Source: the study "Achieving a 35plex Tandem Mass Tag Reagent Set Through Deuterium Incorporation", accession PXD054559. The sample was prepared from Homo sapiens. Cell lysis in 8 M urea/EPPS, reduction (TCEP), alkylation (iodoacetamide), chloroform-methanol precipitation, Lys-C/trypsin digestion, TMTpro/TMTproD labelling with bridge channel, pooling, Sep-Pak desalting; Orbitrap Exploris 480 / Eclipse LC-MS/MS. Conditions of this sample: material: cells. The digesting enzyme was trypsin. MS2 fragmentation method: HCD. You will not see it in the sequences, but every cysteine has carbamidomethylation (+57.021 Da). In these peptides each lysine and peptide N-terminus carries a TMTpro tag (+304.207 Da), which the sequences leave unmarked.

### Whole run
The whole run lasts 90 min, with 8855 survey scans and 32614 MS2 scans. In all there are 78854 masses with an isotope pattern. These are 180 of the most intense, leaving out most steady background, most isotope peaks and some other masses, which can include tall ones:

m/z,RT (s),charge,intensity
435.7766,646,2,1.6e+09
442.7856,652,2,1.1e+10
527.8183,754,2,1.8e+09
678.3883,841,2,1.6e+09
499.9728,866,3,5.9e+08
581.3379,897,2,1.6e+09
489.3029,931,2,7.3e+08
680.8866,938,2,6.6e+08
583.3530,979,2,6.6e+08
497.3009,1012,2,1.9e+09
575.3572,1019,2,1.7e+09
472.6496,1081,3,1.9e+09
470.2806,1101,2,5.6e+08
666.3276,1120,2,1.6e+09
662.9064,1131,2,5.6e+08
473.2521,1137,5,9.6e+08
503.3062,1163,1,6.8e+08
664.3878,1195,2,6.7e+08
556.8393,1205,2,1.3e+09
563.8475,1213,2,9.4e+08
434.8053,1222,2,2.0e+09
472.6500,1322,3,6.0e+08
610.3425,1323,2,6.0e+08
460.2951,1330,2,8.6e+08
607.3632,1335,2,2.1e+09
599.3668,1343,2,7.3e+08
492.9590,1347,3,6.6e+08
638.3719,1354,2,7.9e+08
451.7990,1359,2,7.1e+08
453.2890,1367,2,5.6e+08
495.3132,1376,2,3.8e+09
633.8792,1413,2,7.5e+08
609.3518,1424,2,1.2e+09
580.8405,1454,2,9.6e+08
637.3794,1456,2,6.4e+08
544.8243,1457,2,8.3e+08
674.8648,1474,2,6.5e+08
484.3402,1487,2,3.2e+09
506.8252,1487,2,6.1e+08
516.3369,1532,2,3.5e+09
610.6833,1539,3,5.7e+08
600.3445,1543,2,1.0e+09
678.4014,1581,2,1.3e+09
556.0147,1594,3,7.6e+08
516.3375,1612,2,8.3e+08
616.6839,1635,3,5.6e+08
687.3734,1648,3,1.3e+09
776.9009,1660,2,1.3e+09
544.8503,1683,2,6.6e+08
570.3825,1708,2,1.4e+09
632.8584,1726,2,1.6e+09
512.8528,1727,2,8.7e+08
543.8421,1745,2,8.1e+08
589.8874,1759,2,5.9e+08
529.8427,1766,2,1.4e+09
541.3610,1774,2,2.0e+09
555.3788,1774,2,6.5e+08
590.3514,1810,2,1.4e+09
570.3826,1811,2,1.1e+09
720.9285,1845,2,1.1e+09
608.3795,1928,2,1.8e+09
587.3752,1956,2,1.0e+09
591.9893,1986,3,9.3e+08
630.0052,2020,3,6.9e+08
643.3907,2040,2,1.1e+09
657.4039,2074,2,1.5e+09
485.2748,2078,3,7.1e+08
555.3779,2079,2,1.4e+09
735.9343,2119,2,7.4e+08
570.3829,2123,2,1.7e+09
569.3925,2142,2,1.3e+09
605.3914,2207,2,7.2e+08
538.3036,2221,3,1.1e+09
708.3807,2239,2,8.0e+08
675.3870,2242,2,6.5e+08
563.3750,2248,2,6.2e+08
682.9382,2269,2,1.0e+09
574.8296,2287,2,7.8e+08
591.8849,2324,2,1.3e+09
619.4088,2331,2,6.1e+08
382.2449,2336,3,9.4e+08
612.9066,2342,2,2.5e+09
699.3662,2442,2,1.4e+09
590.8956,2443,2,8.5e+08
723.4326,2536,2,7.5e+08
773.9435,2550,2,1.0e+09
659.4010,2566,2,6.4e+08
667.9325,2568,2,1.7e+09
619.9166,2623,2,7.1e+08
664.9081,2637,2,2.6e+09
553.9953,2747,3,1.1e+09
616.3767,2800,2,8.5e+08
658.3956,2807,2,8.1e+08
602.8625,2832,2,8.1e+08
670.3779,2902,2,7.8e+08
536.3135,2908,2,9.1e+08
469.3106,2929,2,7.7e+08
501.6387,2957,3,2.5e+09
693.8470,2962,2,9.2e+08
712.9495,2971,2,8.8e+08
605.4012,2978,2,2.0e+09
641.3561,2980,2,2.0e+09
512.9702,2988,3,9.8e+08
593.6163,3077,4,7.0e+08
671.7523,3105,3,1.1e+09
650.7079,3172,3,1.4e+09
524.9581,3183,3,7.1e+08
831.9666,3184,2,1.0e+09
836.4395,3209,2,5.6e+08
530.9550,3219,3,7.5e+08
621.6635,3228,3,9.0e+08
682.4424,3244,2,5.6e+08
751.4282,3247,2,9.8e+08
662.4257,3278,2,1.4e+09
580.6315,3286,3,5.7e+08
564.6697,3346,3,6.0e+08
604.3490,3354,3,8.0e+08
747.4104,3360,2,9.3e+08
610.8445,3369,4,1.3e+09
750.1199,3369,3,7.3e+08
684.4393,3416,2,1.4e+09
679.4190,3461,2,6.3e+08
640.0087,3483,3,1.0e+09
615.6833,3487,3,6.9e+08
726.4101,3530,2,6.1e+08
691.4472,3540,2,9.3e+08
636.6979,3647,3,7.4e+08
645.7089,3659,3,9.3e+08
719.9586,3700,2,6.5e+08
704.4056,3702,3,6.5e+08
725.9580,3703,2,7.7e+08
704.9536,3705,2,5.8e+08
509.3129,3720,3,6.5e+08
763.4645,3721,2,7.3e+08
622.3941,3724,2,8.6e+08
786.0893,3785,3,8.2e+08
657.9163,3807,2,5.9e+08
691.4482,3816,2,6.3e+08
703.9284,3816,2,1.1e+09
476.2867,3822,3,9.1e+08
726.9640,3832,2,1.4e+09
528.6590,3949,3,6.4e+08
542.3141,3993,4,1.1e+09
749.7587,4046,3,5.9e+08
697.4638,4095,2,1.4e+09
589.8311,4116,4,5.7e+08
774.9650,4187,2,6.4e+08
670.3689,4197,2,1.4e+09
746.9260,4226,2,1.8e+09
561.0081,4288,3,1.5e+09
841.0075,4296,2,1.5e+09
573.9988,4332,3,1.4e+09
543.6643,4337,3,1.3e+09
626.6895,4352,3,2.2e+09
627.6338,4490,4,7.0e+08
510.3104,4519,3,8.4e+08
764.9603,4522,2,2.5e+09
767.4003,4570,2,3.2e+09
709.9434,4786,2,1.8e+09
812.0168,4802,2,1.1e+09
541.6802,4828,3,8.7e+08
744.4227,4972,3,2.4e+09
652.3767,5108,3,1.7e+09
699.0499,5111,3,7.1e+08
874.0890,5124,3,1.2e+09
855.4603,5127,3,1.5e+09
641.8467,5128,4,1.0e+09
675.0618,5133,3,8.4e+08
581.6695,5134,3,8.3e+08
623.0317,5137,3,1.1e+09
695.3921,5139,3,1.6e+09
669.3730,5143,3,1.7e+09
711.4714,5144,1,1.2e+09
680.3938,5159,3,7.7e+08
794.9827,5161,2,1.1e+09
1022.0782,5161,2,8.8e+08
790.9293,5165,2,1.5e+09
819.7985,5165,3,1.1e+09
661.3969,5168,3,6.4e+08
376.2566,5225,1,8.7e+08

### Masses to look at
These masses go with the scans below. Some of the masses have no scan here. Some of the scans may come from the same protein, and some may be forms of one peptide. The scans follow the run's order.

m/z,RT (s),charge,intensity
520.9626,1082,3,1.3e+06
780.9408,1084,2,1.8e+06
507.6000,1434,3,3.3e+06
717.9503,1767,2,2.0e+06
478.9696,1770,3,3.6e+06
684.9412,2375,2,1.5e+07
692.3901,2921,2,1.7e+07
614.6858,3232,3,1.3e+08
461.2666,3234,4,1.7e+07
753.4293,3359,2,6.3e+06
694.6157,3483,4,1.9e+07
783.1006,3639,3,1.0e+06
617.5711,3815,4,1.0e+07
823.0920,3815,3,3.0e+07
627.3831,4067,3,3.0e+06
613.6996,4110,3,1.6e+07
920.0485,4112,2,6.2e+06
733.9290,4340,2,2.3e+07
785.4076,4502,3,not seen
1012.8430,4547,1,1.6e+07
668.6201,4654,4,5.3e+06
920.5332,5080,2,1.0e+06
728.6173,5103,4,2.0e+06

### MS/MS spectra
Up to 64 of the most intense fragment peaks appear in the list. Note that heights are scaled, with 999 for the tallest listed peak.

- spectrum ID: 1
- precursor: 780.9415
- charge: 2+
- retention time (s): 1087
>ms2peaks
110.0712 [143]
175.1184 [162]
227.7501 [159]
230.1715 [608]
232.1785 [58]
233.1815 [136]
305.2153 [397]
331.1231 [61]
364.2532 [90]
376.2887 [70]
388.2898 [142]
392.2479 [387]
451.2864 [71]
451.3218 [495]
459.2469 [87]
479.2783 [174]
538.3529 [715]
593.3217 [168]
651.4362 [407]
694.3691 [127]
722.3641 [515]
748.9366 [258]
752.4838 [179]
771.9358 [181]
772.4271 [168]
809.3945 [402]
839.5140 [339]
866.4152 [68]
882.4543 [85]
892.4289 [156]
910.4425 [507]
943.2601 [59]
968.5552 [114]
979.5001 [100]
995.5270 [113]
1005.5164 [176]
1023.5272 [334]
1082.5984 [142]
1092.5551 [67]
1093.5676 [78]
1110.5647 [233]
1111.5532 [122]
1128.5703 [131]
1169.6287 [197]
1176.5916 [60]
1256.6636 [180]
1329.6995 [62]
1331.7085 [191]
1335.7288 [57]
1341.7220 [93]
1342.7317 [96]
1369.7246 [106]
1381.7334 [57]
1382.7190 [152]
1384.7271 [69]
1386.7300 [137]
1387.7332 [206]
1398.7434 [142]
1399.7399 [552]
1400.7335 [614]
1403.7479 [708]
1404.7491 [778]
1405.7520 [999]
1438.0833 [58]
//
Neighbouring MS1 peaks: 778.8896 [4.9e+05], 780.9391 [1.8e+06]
Top candidate: SSNESTLSK
Match confidence: almost certain
Next best: n/a
From: DmX-like protein 1 (DMXL1, Q9Y485)
Identified fragments:
* 451.3218 = y_1
* 538.3529 = y_2
* 651.4362 = y_3
* 752.4838 = y_4
* 839.5140 = y_5
* 968.5552 = y_6
* 1082.5984 = y_7
* 1169.6287 = y_8
* 392.2479 = b_1
* 479.2783 = b_2
* 593.3217 = b_3
* 722.3641 = b_4
* 809.3945 = b_5
* 910.4425 = b_6
* 1023.5272 = b_7
* 1110.5647 = b_8
* 892.4289 = b_6-H2O
* 1005.5164 = b_7-H2O
* 1092.5551 = b_8-H2O
* 364.2532 = a_1
* 451.2864 = a_2
* 694.3691 = a_4
* 882.4543 = a_6
* 995.5270 = a_7
* 771.9358 = precursor-H2O 2+
* 772.4271 = precursor-NH3 2+
* 331.1231 = internal-SNE
* 305.2153 = intact tag
* 1093.5676 = b_8-H2O 13C

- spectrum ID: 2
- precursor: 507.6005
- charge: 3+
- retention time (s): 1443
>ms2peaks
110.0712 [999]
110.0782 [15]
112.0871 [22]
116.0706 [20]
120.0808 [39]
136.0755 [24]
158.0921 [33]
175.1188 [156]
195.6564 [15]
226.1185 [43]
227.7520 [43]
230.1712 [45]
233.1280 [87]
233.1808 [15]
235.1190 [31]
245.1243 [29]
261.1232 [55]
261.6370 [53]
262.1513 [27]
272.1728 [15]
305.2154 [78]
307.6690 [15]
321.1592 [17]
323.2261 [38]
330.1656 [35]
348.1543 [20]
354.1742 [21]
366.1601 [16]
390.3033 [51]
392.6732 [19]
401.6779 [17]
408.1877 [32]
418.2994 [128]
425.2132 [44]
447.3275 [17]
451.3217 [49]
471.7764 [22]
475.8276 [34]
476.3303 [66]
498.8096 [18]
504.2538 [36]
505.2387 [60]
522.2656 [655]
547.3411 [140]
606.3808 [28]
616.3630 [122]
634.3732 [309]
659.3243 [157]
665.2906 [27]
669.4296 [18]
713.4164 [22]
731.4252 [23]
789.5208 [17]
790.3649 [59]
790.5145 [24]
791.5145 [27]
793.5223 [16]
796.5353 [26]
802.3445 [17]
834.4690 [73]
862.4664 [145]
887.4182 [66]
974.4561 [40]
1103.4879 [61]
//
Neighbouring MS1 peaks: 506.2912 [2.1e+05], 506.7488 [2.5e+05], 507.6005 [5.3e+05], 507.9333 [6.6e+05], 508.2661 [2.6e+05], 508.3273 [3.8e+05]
Top candidate: IESPMHPYSR
Match confidence: almost certain
Next best: n/a
From: ATP-dependent zinc metalloprotease YME1L1 (YME1L1, Q96TA2)
Identified fragments:
* 175.1188 = y_1
* 262.1513 = y_2
* 425.2132 = y_3
* 522.2656 = y_4
* 261.6370 = y_4 2+
* 659.3243 = y_5
* 330.1656 = y_5 2+
* 790.3649 = y_6
* 887.4182 = y_7
* 974.4561 = y_8
* 1103.4879 = y_9
* 418.2994 = b_1
* 547.3411 = b_2
* 634.3732 = b_3
* 731.4252 = b_4
* 862.4664 = b_5
* 158.0921 = y_1-NH3
* 245.1243 = y_2-NH3
* 408.1877 = y_3-NH3
* 504.2538 = y_4-H2O
* 505.2387 = y_4-NH3
* 321.1592 = y_5-H2O 2+
* 616.3630 = b_3-H2O
* 713.4164 = b_4-H2O
* 390.3033 = a_1
* 606.3808 = a_3
* 834.4690 = a_5
* 233.1280 = internal-PY-CO
* 235.1190 = internal-HP
* 261.1232 = internal-PY
* 348.1543 = internal-PYS
* 366.1601 = internal-PMH
* 110.0712 = H immonium
* 112.0871 = R-NH3 immonium
* 136.0755 = Y immonium
* 305.2154 = intact tag

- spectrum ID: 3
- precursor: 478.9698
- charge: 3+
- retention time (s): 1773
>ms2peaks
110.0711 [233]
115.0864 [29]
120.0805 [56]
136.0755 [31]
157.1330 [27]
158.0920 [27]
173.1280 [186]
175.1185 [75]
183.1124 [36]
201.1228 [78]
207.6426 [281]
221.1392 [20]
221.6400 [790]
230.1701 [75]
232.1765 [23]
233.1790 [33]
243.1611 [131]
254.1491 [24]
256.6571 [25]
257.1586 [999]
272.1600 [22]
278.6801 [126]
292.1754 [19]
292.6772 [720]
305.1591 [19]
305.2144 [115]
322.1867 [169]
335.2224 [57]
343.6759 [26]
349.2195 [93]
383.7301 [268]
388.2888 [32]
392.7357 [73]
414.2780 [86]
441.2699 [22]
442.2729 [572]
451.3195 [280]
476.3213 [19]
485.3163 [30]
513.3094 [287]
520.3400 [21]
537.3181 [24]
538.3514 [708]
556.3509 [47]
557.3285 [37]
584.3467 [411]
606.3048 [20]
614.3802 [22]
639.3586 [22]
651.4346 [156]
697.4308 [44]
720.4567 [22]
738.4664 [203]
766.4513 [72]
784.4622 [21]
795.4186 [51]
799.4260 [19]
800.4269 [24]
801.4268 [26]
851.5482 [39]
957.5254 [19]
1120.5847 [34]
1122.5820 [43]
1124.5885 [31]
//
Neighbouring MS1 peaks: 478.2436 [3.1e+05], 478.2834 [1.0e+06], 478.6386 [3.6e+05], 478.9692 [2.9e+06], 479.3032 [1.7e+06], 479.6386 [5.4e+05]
Top candidate: HAALSLSK
Match confidence: almost certain
Next best: n/a
From: Integrin-linked kinase-associated serine/threonine phosphatase 2C (ILKAP, Q9H0C8)
Identified fragments:
* 451.3195 = y_1
* 538.3514 = y_2
* 651.4346 = y_3
* 738.4664 = y_4
* 851.5482 = y_5
* 442.2729 = b_1
* 221.6400 = b_1 2+
* 513.3094 = b_2
* 257.1586 = b_2 2+
* 584.3467 = b_3
* 292.6772 = b_3 2+
* 697.4308 = b_4
* 349.2195 = b_4 2+
* 784.4622 = b_5
* 392.7357 = b_5 2+
* 520.3400 = y_2-H2O
* 720.4567 = y_4-H2O
* 766.4513 = b_5-H2O
* 383.7301 = b_5-H2O 2+
* 414.2780 = a_1
* 485.3163 = a_2
* 556.3509 = a_3
* 173.1280 = internal-LS-CO
* 183.1124 = internal-LS-H2O
* 201.1228 = internal-LS
* 254.1491 = internal-ALS-H2O
* 272.1600 = internal-ALS
* 110.0711 = H immonium
* 305.2144 = intact tag

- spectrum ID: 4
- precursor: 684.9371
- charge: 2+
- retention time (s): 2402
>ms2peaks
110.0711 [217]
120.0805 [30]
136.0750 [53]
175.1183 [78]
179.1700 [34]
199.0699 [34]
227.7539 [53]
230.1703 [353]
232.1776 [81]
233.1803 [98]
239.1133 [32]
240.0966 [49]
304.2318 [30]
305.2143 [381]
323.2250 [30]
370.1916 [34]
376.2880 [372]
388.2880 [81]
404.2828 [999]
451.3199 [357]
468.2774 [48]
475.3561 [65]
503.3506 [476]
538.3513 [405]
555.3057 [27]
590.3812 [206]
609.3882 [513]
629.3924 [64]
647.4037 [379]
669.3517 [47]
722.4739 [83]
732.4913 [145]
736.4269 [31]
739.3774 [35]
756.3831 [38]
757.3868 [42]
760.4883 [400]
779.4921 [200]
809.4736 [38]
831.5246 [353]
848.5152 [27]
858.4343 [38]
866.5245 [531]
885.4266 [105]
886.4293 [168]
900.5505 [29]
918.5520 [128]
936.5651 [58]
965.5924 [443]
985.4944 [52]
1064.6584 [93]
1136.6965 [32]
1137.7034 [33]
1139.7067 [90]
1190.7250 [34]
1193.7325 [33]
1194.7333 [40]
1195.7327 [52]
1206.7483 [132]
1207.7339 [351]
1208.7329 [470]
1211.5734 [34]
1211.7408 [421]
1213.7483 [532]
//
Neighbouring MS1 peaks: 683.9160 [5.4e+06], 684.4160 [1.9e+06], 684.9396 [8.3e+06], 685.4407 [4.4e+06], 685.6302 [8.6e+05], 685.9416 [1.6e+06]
Top candidate: VVSGIASK
Match confidence: almost certain
Next best: n/a
From: Disks large-associated protein 5 (DLGAP5, Q15398)
Identified fragments:
* 451.3199 = y_1
* 538.3513 = y_2
* 609.3882 = y_3
* 722.4739 = y_4
* 779.4921 = y_5
* 866.5245 = y_6
* 965.5924 = y_7
* 404.2828 = b_1
* 503.3506 = b_2
* 590.3812 = b_3
* 647.4037 = b_4
* 760.4883 = b_5
* 831.5246 = b_6
* 918.5520 = b_7
* 848.5152 = y_6-H2O
* 629.3924 = b_4-H2O
* 900.5505 = b_7-H2O
* 376.2880 = a_1
* 475.3561 = a_2
* 732.4913 = a_5
* 305.2143 = intact tag

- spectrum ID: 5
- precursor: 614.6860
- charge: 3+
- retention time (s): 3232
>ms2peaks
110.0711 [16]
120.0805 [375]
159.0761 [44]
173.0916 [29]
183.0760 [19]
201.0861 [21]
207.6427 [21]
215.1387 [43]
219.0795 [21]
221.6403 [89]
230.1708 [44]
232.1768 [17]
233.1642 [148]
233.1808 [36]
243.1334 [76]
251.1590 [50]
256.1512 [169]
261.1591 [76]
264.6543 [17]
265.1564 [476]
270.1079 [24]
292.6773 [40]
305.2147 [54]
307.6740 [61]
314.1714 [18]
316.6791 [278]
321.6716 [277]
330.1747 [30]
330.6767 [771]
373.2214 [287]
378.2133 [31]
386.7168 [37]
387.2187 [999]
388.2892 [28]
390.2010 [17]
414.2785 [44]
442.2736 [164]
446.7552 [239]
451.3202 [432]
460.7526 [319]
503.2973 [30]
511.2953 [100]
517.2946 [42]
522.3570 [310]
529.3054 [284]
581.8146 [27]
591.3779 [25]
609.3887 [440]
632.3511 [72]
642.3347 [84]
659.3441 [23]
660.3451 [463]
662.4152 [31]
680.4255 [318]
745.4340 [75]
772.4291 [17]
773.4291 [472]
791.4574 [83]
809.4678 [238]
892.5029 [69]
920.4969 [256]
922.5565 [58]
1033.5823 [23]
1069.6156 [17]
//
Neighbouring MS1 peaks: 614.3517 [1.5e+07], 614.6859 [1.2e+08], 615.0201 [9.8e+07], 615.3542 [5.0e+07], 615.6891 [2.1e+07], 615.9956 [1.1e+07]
Top candidate: HSMLFIEASAK
Match confidence: almost certain
Next best: n/a
From: Ras-related protein Rab-18 (RAB18, Q9NP72)
Identified fragments:
* 451.3202 = y_1
* 522.3570 = y_2
* 609.3887 = y_3
* 680.4255 = y_4
* 809.4678 = y_5
* 922.5565 = y_6
* 1069.6156 = y_7
* 442.2736 = b_1
* 221.6403 = b_1 2+
* 529.3054 = b_2
* 265.1564 = b_2 2+
* 660.3451 = b_3
* 330.6767 = b_3 2+
* 773.4291 = b_4
* 387.2187 = b_4 2+
* 920.4969 = b_5
* 460.7526 = b_5 2+
* 1033.5823 = b_6
* 517.2946 = b_6 2+
* 581.8146 = b_7 2+
* 591.3779 = y_3-H2O
* 662.4152 = y_4-H2O
* 791.4574 = y_5-H2O
* 511.2953 = b_2-H2O
* 256.1512 = b_2-H2O 2+
* 642.3347 = b_3-H2O
* 321.6716 = b_3-H2O 2+
* 378.2133 = b_4-H2O 2+
* 414.2785 = a_1
* 632.3511 = a_3
* 745.4340 = a_4
* 892.5029 = a_5
* 159.0761 = internal-AS
* 173.0916 = internal-EA-CO
* 183.0760 = internal-EA-H2O
* 201.0861 = internal-EA
* 215.1387 = internal-IE-CO
* 219.0795 = internal-SM
* 233.1642 = internal-LF-CO
* 243.1334 = internal-IE
* 261.1591 = internal-LF
* 314.1714 = internal-IEA
* 390.2010 = internal-FIE
* 110.0711 = H immonium
* 120.0805 = F immonium
* 305.2147 = intact tag

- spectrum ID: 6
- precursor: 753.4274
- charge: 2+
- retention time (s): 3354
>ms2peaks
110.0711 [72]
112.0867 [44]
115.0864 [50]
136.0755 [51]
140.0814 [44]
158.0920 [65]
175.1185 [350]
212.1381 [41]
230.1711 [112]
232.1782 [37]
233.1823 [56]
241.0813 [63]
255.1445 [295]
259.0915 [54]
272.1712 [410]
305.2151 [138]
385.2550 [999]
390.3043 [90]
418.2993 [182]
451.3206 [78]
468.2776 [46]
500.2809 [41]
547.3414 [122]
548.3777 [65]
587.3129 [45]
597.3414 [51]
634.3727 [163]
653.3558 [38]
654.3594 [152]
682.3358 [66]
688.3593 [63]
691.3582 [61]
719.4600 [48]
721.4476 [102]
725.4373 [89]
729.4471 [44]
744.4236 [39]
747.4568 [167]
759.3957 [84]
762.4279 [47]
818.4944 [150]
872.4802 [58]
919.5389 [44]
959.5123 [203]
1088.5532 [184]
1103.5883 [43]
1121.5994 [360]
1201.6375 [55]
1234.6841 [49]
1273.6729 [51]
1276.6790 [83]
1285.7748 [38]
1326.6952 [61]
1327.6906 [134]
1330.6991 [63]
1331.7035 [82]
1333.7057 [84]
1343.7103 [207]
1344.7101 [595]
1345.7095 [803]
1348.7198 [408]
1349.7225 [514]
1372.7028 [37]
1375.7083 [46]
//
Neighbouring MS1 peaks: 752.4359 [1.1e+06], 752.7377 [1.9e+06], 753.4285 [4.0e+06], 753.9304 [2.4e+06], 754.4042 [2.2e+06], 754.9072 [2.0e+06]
Top candidate: LESIATSDIPR
Match confidence: almost certain
Next best: n/a
From: DNA polymerase subunit gamma-1 (POLG, P54098)
Identified fragments:
* 175.1185 = y_1
* 272.1712 = y_2
* 385.2550 = y_3
* 500.2809 = y_4
* 587.3129 = y_5
* 688.3593 = y_6
* 759.3957 = y_7
* 872.4802 = y_8
* 959.5123 = y_9
* 1088.5532 = y_10
* 418.2993 = b_1
* 547.3414 = b_2
* 634.3727 = b_3
* 747.4568 = b_4
* 818.4944 = b_5
* 919.5389 = b_6
* 1121.5994 = b_8
* 1234.6841 = b_9
* 158.0920 = y_1-NH3
* 255.1445 = y_2-NH3
* 729.4471 = b_4-H2O
* 1103.5883 = b_8-H2O
* 390.3043 = a_1
* 719.4600 = a_4
* 744.4236 = precursor-H2O 2+
* 112.0867 = R-NH3 immonium
* 305.2151 = intact tag

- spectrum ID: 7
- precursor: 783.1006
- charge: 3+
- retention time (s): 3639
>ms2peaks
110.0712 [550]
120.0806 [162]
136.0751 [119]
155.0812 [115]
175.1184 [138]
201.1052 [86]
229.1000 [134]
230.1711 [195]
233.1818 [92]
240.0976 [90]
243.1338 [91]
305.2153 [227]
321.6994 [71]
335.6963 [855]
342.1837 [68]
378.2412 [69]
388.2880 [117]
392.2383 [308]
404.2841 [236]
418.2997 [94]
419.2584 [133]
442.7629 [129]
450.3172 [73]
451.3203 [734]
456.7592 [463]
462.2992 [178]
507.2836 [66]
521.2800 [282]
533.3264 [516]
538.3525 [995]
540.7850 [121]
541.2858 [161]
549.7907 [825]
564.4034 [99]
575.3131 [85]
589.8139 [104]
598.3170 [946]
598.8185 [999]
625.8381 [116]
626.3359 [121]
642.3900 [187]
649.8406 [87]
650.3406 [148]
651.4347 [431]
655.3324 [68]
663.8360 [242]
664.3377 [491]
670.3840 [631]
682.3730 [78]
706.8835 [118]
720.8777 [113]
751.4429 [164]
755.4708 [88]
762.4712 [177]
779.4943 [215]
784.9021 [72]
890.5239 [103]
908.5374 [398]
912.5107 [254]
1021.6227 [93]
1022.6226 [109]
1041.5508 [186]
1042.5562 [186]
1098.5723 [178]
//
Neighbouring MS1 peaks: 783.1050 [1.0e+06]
Top candidate: VEHLEEGPMIEQLSK
Match confidence: almost certain
Next best: n/a
From: Large ribosomal subunit protein mL42 (MRPL42, Q9Y6G3)
Identified fragments:
* 451.3203 = y_1
* 538.3525 = y_2
* 651.4347 = y_3
* 779.4943 = y_4
* 908.5374 = y_5
* 1021.6227 = y_6
* 404.2841 = b_1
* 533.3264 = b_2
* 670.3840 = b_3
* 335.6963 = b_3 2+
* 392.2383 = b_4 2+
* 912.5107 = b_5
* 456.7592 = b_5 2+
* 1041.5508 = b_6
* 521.2800 = b_6 2+
* 1098.5723 = b_7
* 549.7907 = b_7 2+
* 598.3170 = b_8 2+
* 663.8360 = b_9 2+
* 784.9021 = b_11 2+
* 762.4712 = y_4-NH3
* 890.5239 = y_5-H2O
* 540.7850 = b_7-H2O 2+
* 642.3900 = a_3
* 155.0812 = internal-GP
* 201.1052 = internal-PM-CO
* 229.1000 = internal-PM
* 243.1338 = internal-LE
* 342.1837 = internal-PMI
* 110.0712 = H immonium
* 305.2153 = intact tag
* 541.2858 = b_7-H2O 2+ 13C
* 598.8185 = b_8 2+ 13C
* 1022.6226 = y_6 13C
* 1042.5562 = b_6 13C

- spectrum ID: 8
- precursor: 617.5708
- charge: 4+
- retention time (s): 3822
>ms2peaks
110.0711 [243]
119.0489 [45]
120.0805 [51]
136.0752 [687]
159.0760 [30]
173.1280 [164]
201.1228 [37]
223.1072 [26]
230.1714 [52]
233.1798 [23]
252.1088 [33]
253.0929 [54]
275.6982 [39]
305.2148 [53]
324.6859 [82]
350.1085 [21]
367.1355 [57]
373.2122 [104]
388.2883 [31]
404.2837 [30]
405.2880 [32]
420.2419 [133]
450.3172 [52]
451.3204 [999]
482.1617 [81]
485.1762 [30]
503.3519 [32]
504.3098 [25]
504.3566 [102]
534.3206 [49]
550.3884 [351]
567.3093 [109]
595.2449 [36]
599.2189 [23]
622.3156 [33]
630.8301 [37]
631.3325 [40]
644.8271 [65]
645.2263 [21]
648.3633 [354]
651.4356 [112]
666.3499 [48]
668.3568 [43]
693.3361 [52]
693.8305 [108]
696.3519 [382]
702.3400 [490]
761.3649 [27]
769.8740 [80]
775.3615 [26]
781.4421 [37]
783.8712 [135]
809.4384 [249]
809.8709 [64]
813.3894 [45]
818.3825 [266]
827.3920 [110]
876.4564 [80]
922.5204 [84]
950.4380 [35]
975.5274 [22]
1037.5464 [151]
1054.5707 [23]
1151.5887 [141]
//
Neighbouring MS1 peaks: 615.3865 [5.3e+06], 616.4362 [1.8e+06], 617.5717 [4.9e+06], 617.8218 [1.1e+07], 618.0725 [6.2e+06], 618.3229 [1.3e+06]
Top candidate: DFEIIDNHDYSYTVK
Match confidence: almost certain
Next best: n/a
From: Filamin-C (FLNC, Q14315)
Identified fragments:
* 451.3204 = y_1
* 550.3884 = y_2
* 275.6982 = y_2 2+
* 651.4356 = y_3
* 420.2419 = b_1
* 567.3093 = b_2
* 696.3519 = b_3
* 809.4384 = b_4
* 922.5204 = b_5
* 1037.5464 = b_6
* 1151.5887 = b_7
* 644.8271 = b_8 2+
* 702.3400 = b_9 2+
* 783.8712 = b_10 2+
* 827.3920 = b_11 2+
* 693.3361 = b_9-H2O 2+
* 693.8305 = b_9-NH3 2+
* 775.3615 = b_10-NH3 2+
* 818.3825 = b_11-H2O 2+
* 950.4380 = b_13-H2O 2+
* 668.3568 = a_3
* 781.4421 = a_4
* 173.1280 = internal-TV-CO
* 201.1228 = internal-TV
* 252.1088 = internal-NH
* 253.0929 = internal-HD
* 367.1355 = internal-DNH
* 482.1617 = internal-DNHD
* 110.0711 = H immonium
* 120.0805 = F immonium
* 136.0752 = Y immonium
* 305.2148 = intact tag

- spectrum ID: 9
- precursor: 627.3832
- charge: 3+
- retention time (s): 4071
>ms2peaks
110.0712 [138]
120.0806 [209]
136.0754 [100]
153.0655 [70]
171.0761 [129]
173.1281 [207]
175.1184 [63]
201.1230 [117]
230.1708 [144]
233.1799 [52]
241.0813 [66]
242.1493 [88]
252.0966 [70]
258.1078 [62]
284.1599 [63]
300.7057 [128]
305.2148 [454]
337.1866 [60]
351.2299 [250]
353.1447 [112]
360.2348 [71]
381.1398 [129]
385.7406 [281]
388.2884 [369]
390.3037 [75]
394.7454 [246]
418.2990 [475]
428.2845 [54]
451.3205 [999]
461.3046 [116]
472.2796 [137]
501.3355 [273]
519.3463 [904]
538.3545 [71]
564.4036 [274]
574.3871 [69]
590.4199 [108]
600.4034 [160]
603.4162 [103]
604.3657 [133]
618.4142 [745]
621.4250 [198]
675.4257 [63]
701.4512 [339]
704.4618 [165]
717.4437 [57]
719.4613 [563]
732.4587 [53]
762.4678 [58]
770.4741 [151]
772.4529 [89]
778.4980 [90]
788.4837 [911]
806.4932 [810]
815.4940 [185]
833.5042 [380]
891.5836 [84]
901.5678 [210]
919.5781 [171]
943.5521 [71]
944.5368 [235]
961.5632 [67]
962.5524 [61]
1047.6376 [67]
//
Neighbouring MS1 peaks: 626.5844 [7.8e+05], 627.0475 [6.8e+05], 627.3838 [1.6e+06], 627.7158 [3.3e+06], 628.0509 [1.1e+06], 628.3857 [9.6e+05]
Top candidate: LTVTSLQET(-h2o)GLK
Match confidence: highly likely
Next best: n/a
From: Filamin-C (FLNC, Q14315)
Identified fragments:
* 451.3205 = y_1
* 564.4036 = y_2
* 621.4250 = y_3
* 704.4618 = y_4
* 833.5042 = y_5
* 961.5632 = y_6
* 418.2990 = b_1
* 519.3463 = b_2
* 618.4142 = b_3
* 719.4613 = b_4
* 806.4932 = b_5
* 919.5781 = b_6
* 1047.6376 = b_7
* 603.4162 = y_3-H2O
* 815.4940 = y_5-H2O
* 943.5521 = y_6-H2O
* 944.5368 = y_6-NH3
* 472.2796 = y_6-H2O 2+
* 501.3355 = b_2-H2O
* 600.4034 = b_3-H2O
* 701.4512 = b_4-H2O
* 788.4837 = b_5-H2O
* 901.5678 = b_6-H2O
* 390.3037 = a_1
* 590.4199 = a_3
* 778.4980 = a_5
* 891.5836 = a_6
* 173.1281 = internal-TV-CO
* 201.1230 = internal-TV
* 242.1493 = internal-LQ
* 258.1078 = internal-QE
* 305.2148 = intact tag

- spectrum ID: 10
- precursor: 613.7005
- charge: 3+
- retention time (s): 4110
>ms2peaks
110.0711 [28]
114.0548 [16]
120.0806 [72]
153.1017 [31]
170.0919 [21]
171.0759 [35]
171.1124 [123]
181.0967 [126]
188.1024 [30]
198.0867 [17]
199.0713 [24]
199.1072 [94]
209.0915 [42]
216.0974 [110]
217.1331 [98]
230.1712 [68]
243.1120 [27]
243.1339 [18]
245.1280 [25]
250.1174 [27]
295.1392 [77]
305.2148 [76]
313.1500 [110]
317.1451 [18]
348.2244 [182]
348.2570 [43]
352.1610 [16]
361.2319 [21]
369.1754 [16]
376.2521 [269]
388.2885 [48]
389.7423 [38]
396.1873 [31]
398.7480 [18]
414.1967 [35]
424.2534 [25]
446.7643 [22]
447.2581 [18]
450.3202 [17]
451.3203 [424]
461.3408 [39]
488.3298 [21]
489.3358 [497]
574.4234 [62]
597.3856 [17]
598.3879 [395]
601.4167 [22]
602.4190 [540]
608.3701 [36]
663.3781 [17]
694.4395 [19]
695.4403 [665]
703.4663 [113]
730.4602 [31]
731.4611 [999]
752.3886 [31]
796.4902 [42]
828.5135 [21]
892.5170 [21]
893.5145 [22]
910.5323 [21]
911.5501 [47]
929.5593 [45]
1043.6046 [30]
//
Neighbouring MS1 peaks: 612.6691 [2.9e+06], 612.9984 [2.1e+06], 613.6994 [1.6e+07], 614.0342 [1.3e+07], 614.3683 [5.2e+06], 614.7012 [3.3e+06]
Top candidate: ALLEPTNTPFK
Match confidence: almost certain
Next best: n/a
From: DmX-like protein 1 (DMXL1, Q9Y485)
Identified fragments:
* 451.3203 = y_1
* 598.3879 = y_2
* 695.4403 = y_3
* 348.2244 = y_3 2+
* 796.4902 = y_4
* 398.7480 = y_4 2+
* 910.5323 = y_5
* 376.2521 = b_1
* 489.3358 = b_2
* 602.4190 = b_3
* 731.4611 = b_4
* 828.5135 = b_5
* 929.5593 = b_6
* 1043.6046 = b_7
* 389.7423 = y_4-H2O 2+
* 892.5170 = y_5-H2O
* 446.7643 = y_5-H2O 2+
* 447.2581 = y_5-NH3 2+
* 911.5501 = b_6-H2O
* 348.2570 = a_1
* 461.3408 = a_2
* 574.4234 = a_3
* 703.4663 = a_4
* 171.1124 = internal-PT-CO
* 181.0967 = internal-PT-H2O
* 188.1024 = internal-TN-CO
* 198.0867 = internal-TN-H2O
* 199.1072 = internal-PT
* 216.0974 = internal-TN
* 217.1331 = internal-PF-CO
* 243.1339 = internal-LE
* 245.1280 = internal-PF
* 295.1392 = internal-PTN-H2O
* 313.1500 = internal-PTN
* 317.1451 = internal-TNT
* 414.1967 = internal-PTNT
* 120.0806 = F immonium
* 305.2148 = intact tag
* 893.5145 = y_5-H2O 13C

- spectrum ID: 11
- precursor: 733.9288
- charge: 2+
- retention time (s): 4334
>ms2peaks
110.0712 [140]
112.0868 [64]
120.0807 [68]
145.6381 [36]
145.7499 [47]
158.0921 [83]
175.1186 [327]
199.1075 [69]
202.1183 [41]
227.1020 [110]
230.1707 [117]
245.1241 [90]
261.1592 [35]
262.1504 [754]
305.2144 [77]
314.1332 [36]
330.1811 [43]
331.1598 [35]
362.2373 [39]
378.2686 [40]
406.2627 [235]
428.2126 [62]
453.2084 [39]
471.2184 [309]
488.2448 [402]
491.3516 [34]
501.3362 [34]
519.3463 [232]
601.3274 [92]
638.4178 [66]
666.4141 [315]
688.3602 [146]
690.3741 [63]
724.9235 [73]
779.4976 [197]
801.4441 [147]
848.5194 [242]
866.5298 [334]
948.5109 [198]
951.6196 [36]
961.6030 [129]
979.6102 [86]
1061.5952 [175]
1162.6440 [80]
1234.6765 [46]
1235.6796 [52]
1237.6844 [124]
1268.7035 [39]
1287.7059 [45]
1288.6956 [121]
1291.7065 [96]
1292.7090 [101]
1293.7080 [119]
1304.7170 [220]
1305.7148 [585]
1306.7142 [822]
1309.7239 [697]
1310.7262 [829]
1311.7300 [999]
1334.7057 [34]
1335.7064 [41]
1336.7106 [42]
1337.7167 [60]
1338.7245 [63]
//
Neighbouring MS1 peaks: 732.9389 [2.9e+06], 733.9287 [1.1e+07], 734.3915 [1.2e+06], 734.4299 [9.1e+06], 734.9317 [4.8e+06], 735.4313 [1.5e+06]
Top candidate: TLFLSIPESR
Match confidence: almost certain
Next best: n/a
From: Disks large-associated protein 5 (DLGAP5, Q15398)
Identified fragments:
* 175.1186 = y_1
* 262.1504 = y_2
* 488.2448 = y_4
* 601.3274 = y_5
* 688.3602 = y_6
* 801.4441 = y_7
* 948.5109 = y_8
* 1061.5952 = y_9
* 406.2627 = b_1
* 519.3463 = b_2
* 666.4141 = b_3
* 779.4976 = b_4
* 866.5298 = b_5
* 979.6102 = b_6
* 158.0921 = y_1-NH3
* 245.1241 = y_2-NH3
* 471.2184 = y_4-NH3
* 501.3362 = b_2-H2O
* 848.5194 = b_5-H2O
* 961.6030 = b_6-H2O
* 378.2686 = a_1
* 491.3516 = a_2
* 638.4178 = a_3
* 951.6196 = a_6
* 724.9235 = precursor-H2O 2+
* 199.1075 = internal-PE-CO
* 227.1020 = internal-PE
* 261.1592 = internal-LF
* 314.1332 = internal-PES
* 112.0868 = R-NH3 immonium
* 120.0807 = F immonium
* 305.2144 = intact tag

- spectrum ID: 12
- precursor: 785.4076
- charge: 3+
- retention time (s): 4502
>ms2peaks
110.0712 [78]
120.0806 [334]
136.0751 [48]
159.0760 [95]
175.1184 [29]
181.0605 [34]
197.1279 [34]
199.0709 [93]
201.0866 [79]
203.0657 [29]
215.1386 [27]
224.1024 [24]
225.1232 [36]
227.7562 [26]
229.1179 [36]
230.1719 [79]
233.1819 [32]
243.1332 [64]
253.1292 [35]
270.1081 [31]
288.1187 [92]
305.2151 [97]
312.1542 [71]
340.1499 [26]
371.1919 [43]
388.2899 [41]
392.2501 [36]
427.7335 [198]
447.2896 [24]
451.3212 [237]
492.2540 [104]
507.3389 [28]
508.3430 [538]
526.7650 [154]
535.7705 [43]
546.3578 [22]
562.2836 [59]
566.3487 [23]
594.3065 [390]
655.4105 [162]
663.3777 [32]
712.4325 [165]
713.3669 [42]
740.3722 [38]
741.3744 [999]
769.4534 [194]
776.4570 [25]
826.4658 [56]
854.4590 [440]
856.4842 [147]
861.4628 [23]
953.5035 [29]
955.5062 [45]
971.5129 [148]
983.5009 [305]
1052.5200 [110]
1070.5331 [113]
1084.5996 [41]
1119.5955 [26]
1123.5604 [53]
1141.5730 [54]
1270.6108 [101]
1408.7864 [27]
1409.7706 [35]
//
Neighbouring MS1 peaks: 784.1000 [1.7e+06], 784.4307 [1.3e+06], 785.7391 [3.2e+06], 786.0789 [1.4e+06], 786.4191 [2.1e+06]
Top candidate: SSDFLESAELDSGGFGK
Match confidence: almost certain
Next best: n/a
From: Receptor-interacting serine/threonine-protein kinase 1 (RIPK1, Q13546)
Identified fragments:
* 451.3212 = y_1
* 508.3430 = y_2
* 655.4105 = y_3
* 712.4325 = y_4
* 769.4534 = y_5
* 856.4842 = y_6
* 971.5129 = y_7
* 1084.5996 = y_8
* 392.2501 = b_1
* 594.3065 = b_3
* 741.3744 = b_4
* 854.4590 = b_5
* 983.5009 = b_6
* 1070.5331 = b_7
* 1141.5730 = b_8
* 1270.6108 = b_9
* 953.5035 = y_7-H2O
* 1052.5200 = b_7-H2O
* 1123.5604 = b_8-H2O
* 826.4658 = a_5
* 955.5062 = a_6
* 159.0760 = internal-SA
* 201.0866 = internal-AE
* 203.0657 = internal-SD
* 215.1386 = internal-LE-CO
* 225.1232 = internal-LE-H2O
* 229.1179 = internal-LD
* 243.1332 = internal-LE
* 270.1081 = internal-ESA-H2O
* 288.1187 = internal-ESA
* 120.0806 = F immonium
* 305.2151 = intact tag

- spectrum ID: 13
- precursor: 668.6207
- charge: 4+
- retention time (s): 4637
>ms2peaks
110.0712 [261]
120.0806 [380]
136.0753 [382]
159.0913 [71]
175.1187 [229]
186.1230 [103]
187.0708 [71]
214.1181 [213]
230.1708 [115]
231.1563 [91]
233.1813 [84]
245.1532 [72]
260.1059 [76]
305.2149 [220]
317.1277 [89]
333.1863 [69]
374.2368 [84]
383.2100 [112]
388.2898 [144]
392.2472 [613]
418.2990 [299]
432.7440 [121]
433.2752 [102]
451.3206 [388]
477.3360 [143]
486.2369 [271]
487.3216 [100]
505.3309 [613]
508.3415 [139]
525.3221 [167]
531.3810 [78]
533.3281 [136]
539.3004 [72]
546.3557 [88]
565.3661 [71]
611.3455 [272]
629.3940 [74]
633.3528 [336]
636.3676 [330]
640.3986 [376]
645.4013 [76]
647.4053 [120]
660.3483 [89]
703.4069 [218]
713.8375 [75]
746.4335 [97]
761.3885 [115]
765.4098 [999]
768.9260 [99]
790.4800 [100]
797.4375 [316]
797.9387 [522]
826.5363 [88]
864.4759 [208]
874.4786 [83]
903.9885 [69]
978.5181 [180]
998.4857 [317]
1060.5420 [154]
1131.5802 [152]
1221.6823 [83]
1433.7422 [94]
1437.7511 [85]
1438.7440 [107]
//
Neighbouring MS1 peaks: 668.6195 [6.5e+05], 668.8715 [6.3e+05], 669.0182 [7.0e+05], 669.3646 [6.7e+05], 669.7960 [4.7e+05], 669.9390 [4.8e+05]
Top candidate: SPFEVNVGMALGDANKVSAR via the M+1 peak
Match confidence: almost certain
Next best: n/a
From: Filamin-C (FLNC, Q14315)
Identified fragments:
* 175.1187 = y_1
* 333.1863 = y_3
* 525.3221 = y_7 2+
* 1221.6823 = y_9
* 611.3455 = y_9 2+
* 703.4069 = y_11 2+
* 768.9260 = y_12 2+
* 797.4375 = y_13 2+
* 903.9885 = y_15 2+
* 392.2472 = b_1
* 636.3676 = b_3
* 765.4098 = b_4
* 864.4759 = b_5
* 978.5181 = b_6
* 260.1059 = internal-GMA
* 120.0806 = F immonium
* 305.2149 = intact tag
* 797.9387 = y_13 2+ 13C

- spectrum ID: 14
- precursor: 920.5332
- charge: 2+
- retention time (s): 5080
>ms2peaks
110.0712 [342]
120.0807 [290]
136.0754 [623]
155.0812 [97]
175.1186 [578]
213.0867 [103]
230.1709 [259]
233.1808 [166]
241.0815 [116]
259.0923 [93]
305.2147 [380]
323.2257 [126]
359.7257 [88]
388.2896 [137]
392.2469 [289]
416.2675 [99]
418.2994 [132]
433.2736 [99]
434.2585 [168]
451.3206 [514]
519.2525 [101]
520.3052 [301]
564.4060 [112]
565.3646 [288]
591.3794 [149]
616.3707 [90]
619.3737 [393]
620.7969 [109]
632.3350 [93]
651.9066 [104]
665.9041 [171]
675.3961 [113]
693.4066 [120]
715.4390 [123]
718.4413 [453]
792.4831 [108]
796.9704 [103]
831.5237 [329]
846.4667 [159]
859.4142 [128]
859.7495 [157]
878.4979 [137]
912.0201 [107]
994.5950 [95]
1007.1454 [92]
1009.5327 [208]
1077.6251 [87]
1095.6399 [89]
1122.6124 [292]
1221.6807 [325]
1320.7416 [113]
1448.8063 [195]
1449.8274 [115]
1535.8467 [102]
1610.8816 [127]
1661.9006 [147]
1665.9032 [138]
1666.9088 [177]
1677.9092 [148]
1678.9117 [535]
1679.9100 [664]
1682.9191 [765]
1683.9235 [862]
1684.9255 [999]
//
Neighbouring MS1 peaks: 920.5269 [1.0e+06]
Top candidate: SQVVLYTLLSQER
Match confidence: highly likely
Next best: n/a
From: DNA replication ATP-dependent helicase/nuclease DNA2 (DNA2, P51530)
Identified fragments:
* 175.1186 = y_1
* 519.2525 = y_4
* 632.3350 = y_5
* 846.4667 = y_7
* 1009.5327 = y_8
* 1122.6124 = y_9
* 1221.6807 = y_10
* 1320.7416 = y_11
* 1448.8063 = y_12
* 392.2469 = b_1
* 520.3052 = b_2
* 619.3737 = b_3
* 718.4413 = b_4
* 831.5237 = b_5
* 994.5950 = b_6
* 1095.6399 = b_7
* 1077.6251 = b_7-H2O
* 591.3794 = a_3
* 912.0201 = precursor-NH3 2+
* 136.0754 = Y immonium
* 305.2147 = intact tag

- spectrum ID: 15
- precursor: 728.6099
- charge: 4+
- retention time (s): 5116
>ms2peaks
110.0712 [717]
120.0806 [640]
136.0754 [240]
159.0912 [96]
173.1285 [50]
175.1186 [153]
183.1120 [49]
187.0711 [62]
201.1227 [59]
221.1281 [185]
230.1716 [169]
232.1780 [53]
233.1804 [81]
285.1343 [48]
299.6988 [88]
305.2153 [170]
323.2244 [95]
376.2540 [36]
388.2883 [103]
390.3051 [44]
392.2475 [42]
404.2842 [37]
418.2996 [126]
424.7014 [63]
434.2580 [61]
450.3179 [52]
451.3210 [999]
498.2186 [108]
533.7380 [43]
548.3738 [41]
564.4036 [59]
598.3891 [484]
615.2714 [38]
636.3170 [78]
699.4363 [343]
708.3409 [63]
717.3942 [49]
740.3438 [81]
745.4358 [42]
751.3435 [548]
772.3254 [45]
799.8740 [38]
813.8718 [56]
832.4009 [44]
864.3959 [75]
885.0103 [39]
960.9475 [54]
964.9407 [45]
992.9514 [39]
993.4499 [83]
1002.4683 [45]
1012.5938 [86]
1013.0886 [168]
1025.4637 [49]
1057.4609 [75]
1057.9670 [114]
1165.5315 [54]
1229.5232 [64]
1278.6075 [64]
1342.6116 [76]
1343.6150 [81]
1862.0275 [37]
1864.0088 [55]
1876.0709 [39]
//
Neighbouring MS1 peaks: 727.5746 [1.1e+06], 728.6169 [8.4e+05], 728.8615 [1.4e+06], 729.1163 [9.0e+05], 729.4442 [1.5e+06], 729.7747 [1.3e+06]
Top candidate: ESDDPM(ox)AYIHFTAEGEVTFK
Match confidence: almost certain
Next best: n/a
From: Endoplasmin (HSP90B1, P14625)
Identified fragments:
* 451.3210 = y_1
* 598.3891 = y_2
* 299.6988 = y_2 2+
* 699.4363 = y_3
* 434.2580 = b_1
* 636.3170 = b_3
* 751.3435 = b_4
* 1229.5232 = b_8
* 1342.6116 = b_9
* 740.3438 = b_10 2+
* 813.8718 = b_11 2+
* 864.3959 = b_12 2+
* 992.9514 = b_15 2+
* 1057.4609 = b_16 2+
* 1002.4683 = b_7-CH4SO
* 1165.5315 = b_8-CH4SO
* 173.1285 = internal-VT-CO
* 183.1120 = internal-VT-H2O
* 187.0711 = internal-EG
* 201.1227 = internal-VT
* 285.1343 = internal-HF
* 110.0712 = H immonium
* 120.0806 = F immonium
* 136.0754 = Y immonium
* 305.2153 = intact tag
* 993.4499 = b_15 2+ 13C
* 1057.9670 = b_16 2+ 13C
* 1343.6150 = b_9 13C

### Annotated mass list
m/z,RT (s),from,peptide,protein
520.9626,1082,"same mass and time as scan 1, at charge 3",SSNESTLSK,DMXL1
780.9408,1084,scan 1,SSNESTLSK,DMXL1
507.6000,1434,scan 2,IESPMHPYSR,YME1L1
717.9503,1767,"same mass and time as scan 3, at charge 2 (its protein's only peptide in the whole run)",HAALSLSK,ILKAP (rests on one peptide)
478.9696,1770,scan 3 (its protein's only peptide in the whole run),HAALSLSK,ILKAP (rests on one peptide)
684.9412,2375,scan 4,VVSGIASK,DLGAP5
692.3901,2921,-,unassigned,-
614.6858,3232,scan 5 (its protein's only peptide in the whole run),HSMLFIEASAK,RAB18 (rests on one peptide)
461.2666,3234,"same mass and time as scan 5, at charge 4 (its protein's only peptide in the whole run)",HSMLFIEASAK,RAB18 (rests on one peptide)
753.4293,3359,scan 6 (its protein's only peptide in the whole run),LESIATSDIPR,POLG (rests on one peptide)
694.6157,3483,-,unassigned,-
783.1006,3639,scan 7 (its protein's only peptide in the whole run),VEHLEEGPMIEQLSK,MRPL42 (rests on one peptide)
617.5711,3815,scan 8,DFEIIDNHDYSYTVK,FLNC
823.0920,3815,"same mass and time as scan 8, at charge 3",DFEIIDNHDYSYTVK,FLNC
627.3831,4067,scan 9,LTVTSLQET(-h2o)GLK,FLNC
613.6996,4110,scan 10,ALLEPTNTPFK,DMXL1
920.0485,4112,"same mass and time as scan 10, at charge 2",ALLEPTNTPFK,DMXL1
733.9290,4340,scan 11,TLFLSIPESR,DLGAP5
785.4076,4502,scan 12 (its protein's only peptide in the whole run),SSDFLESAELDSGGFGK,RIPK1 (rests on one peptide)
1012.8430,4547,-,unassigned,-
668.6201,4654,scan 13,SPFEVNVGMALGDANKVSAR via the M+1 peak,FLNC
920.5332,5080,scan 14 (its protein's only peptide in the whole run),SQVVLYTLLSQER,DNA2 (rests on one peptide)
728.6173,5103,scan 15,ESDDPM(ox)AYIHFTAEGEVTFK,HSP90B1

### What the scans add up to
- Scans 1 and 10: 2 peptides of DmX-like protein 1 (DMXL1, Q9Y485). These scans cover residues 1426-1434 and 2572-2582 of its 3027 residues.
- Scans 4 and 11: 2 peptides of Disks large-associated protein 5 (DLGAP5, Q15398). These scans cover residues 554-561 and 679-688 of its 846 residues.
- Scans 8, 9 and 13: 3 peptides of Filamin-C (FLNC, Q14315). These scans cover residues 362-381, 917-931 and 2411-2422 of its 2725 residues.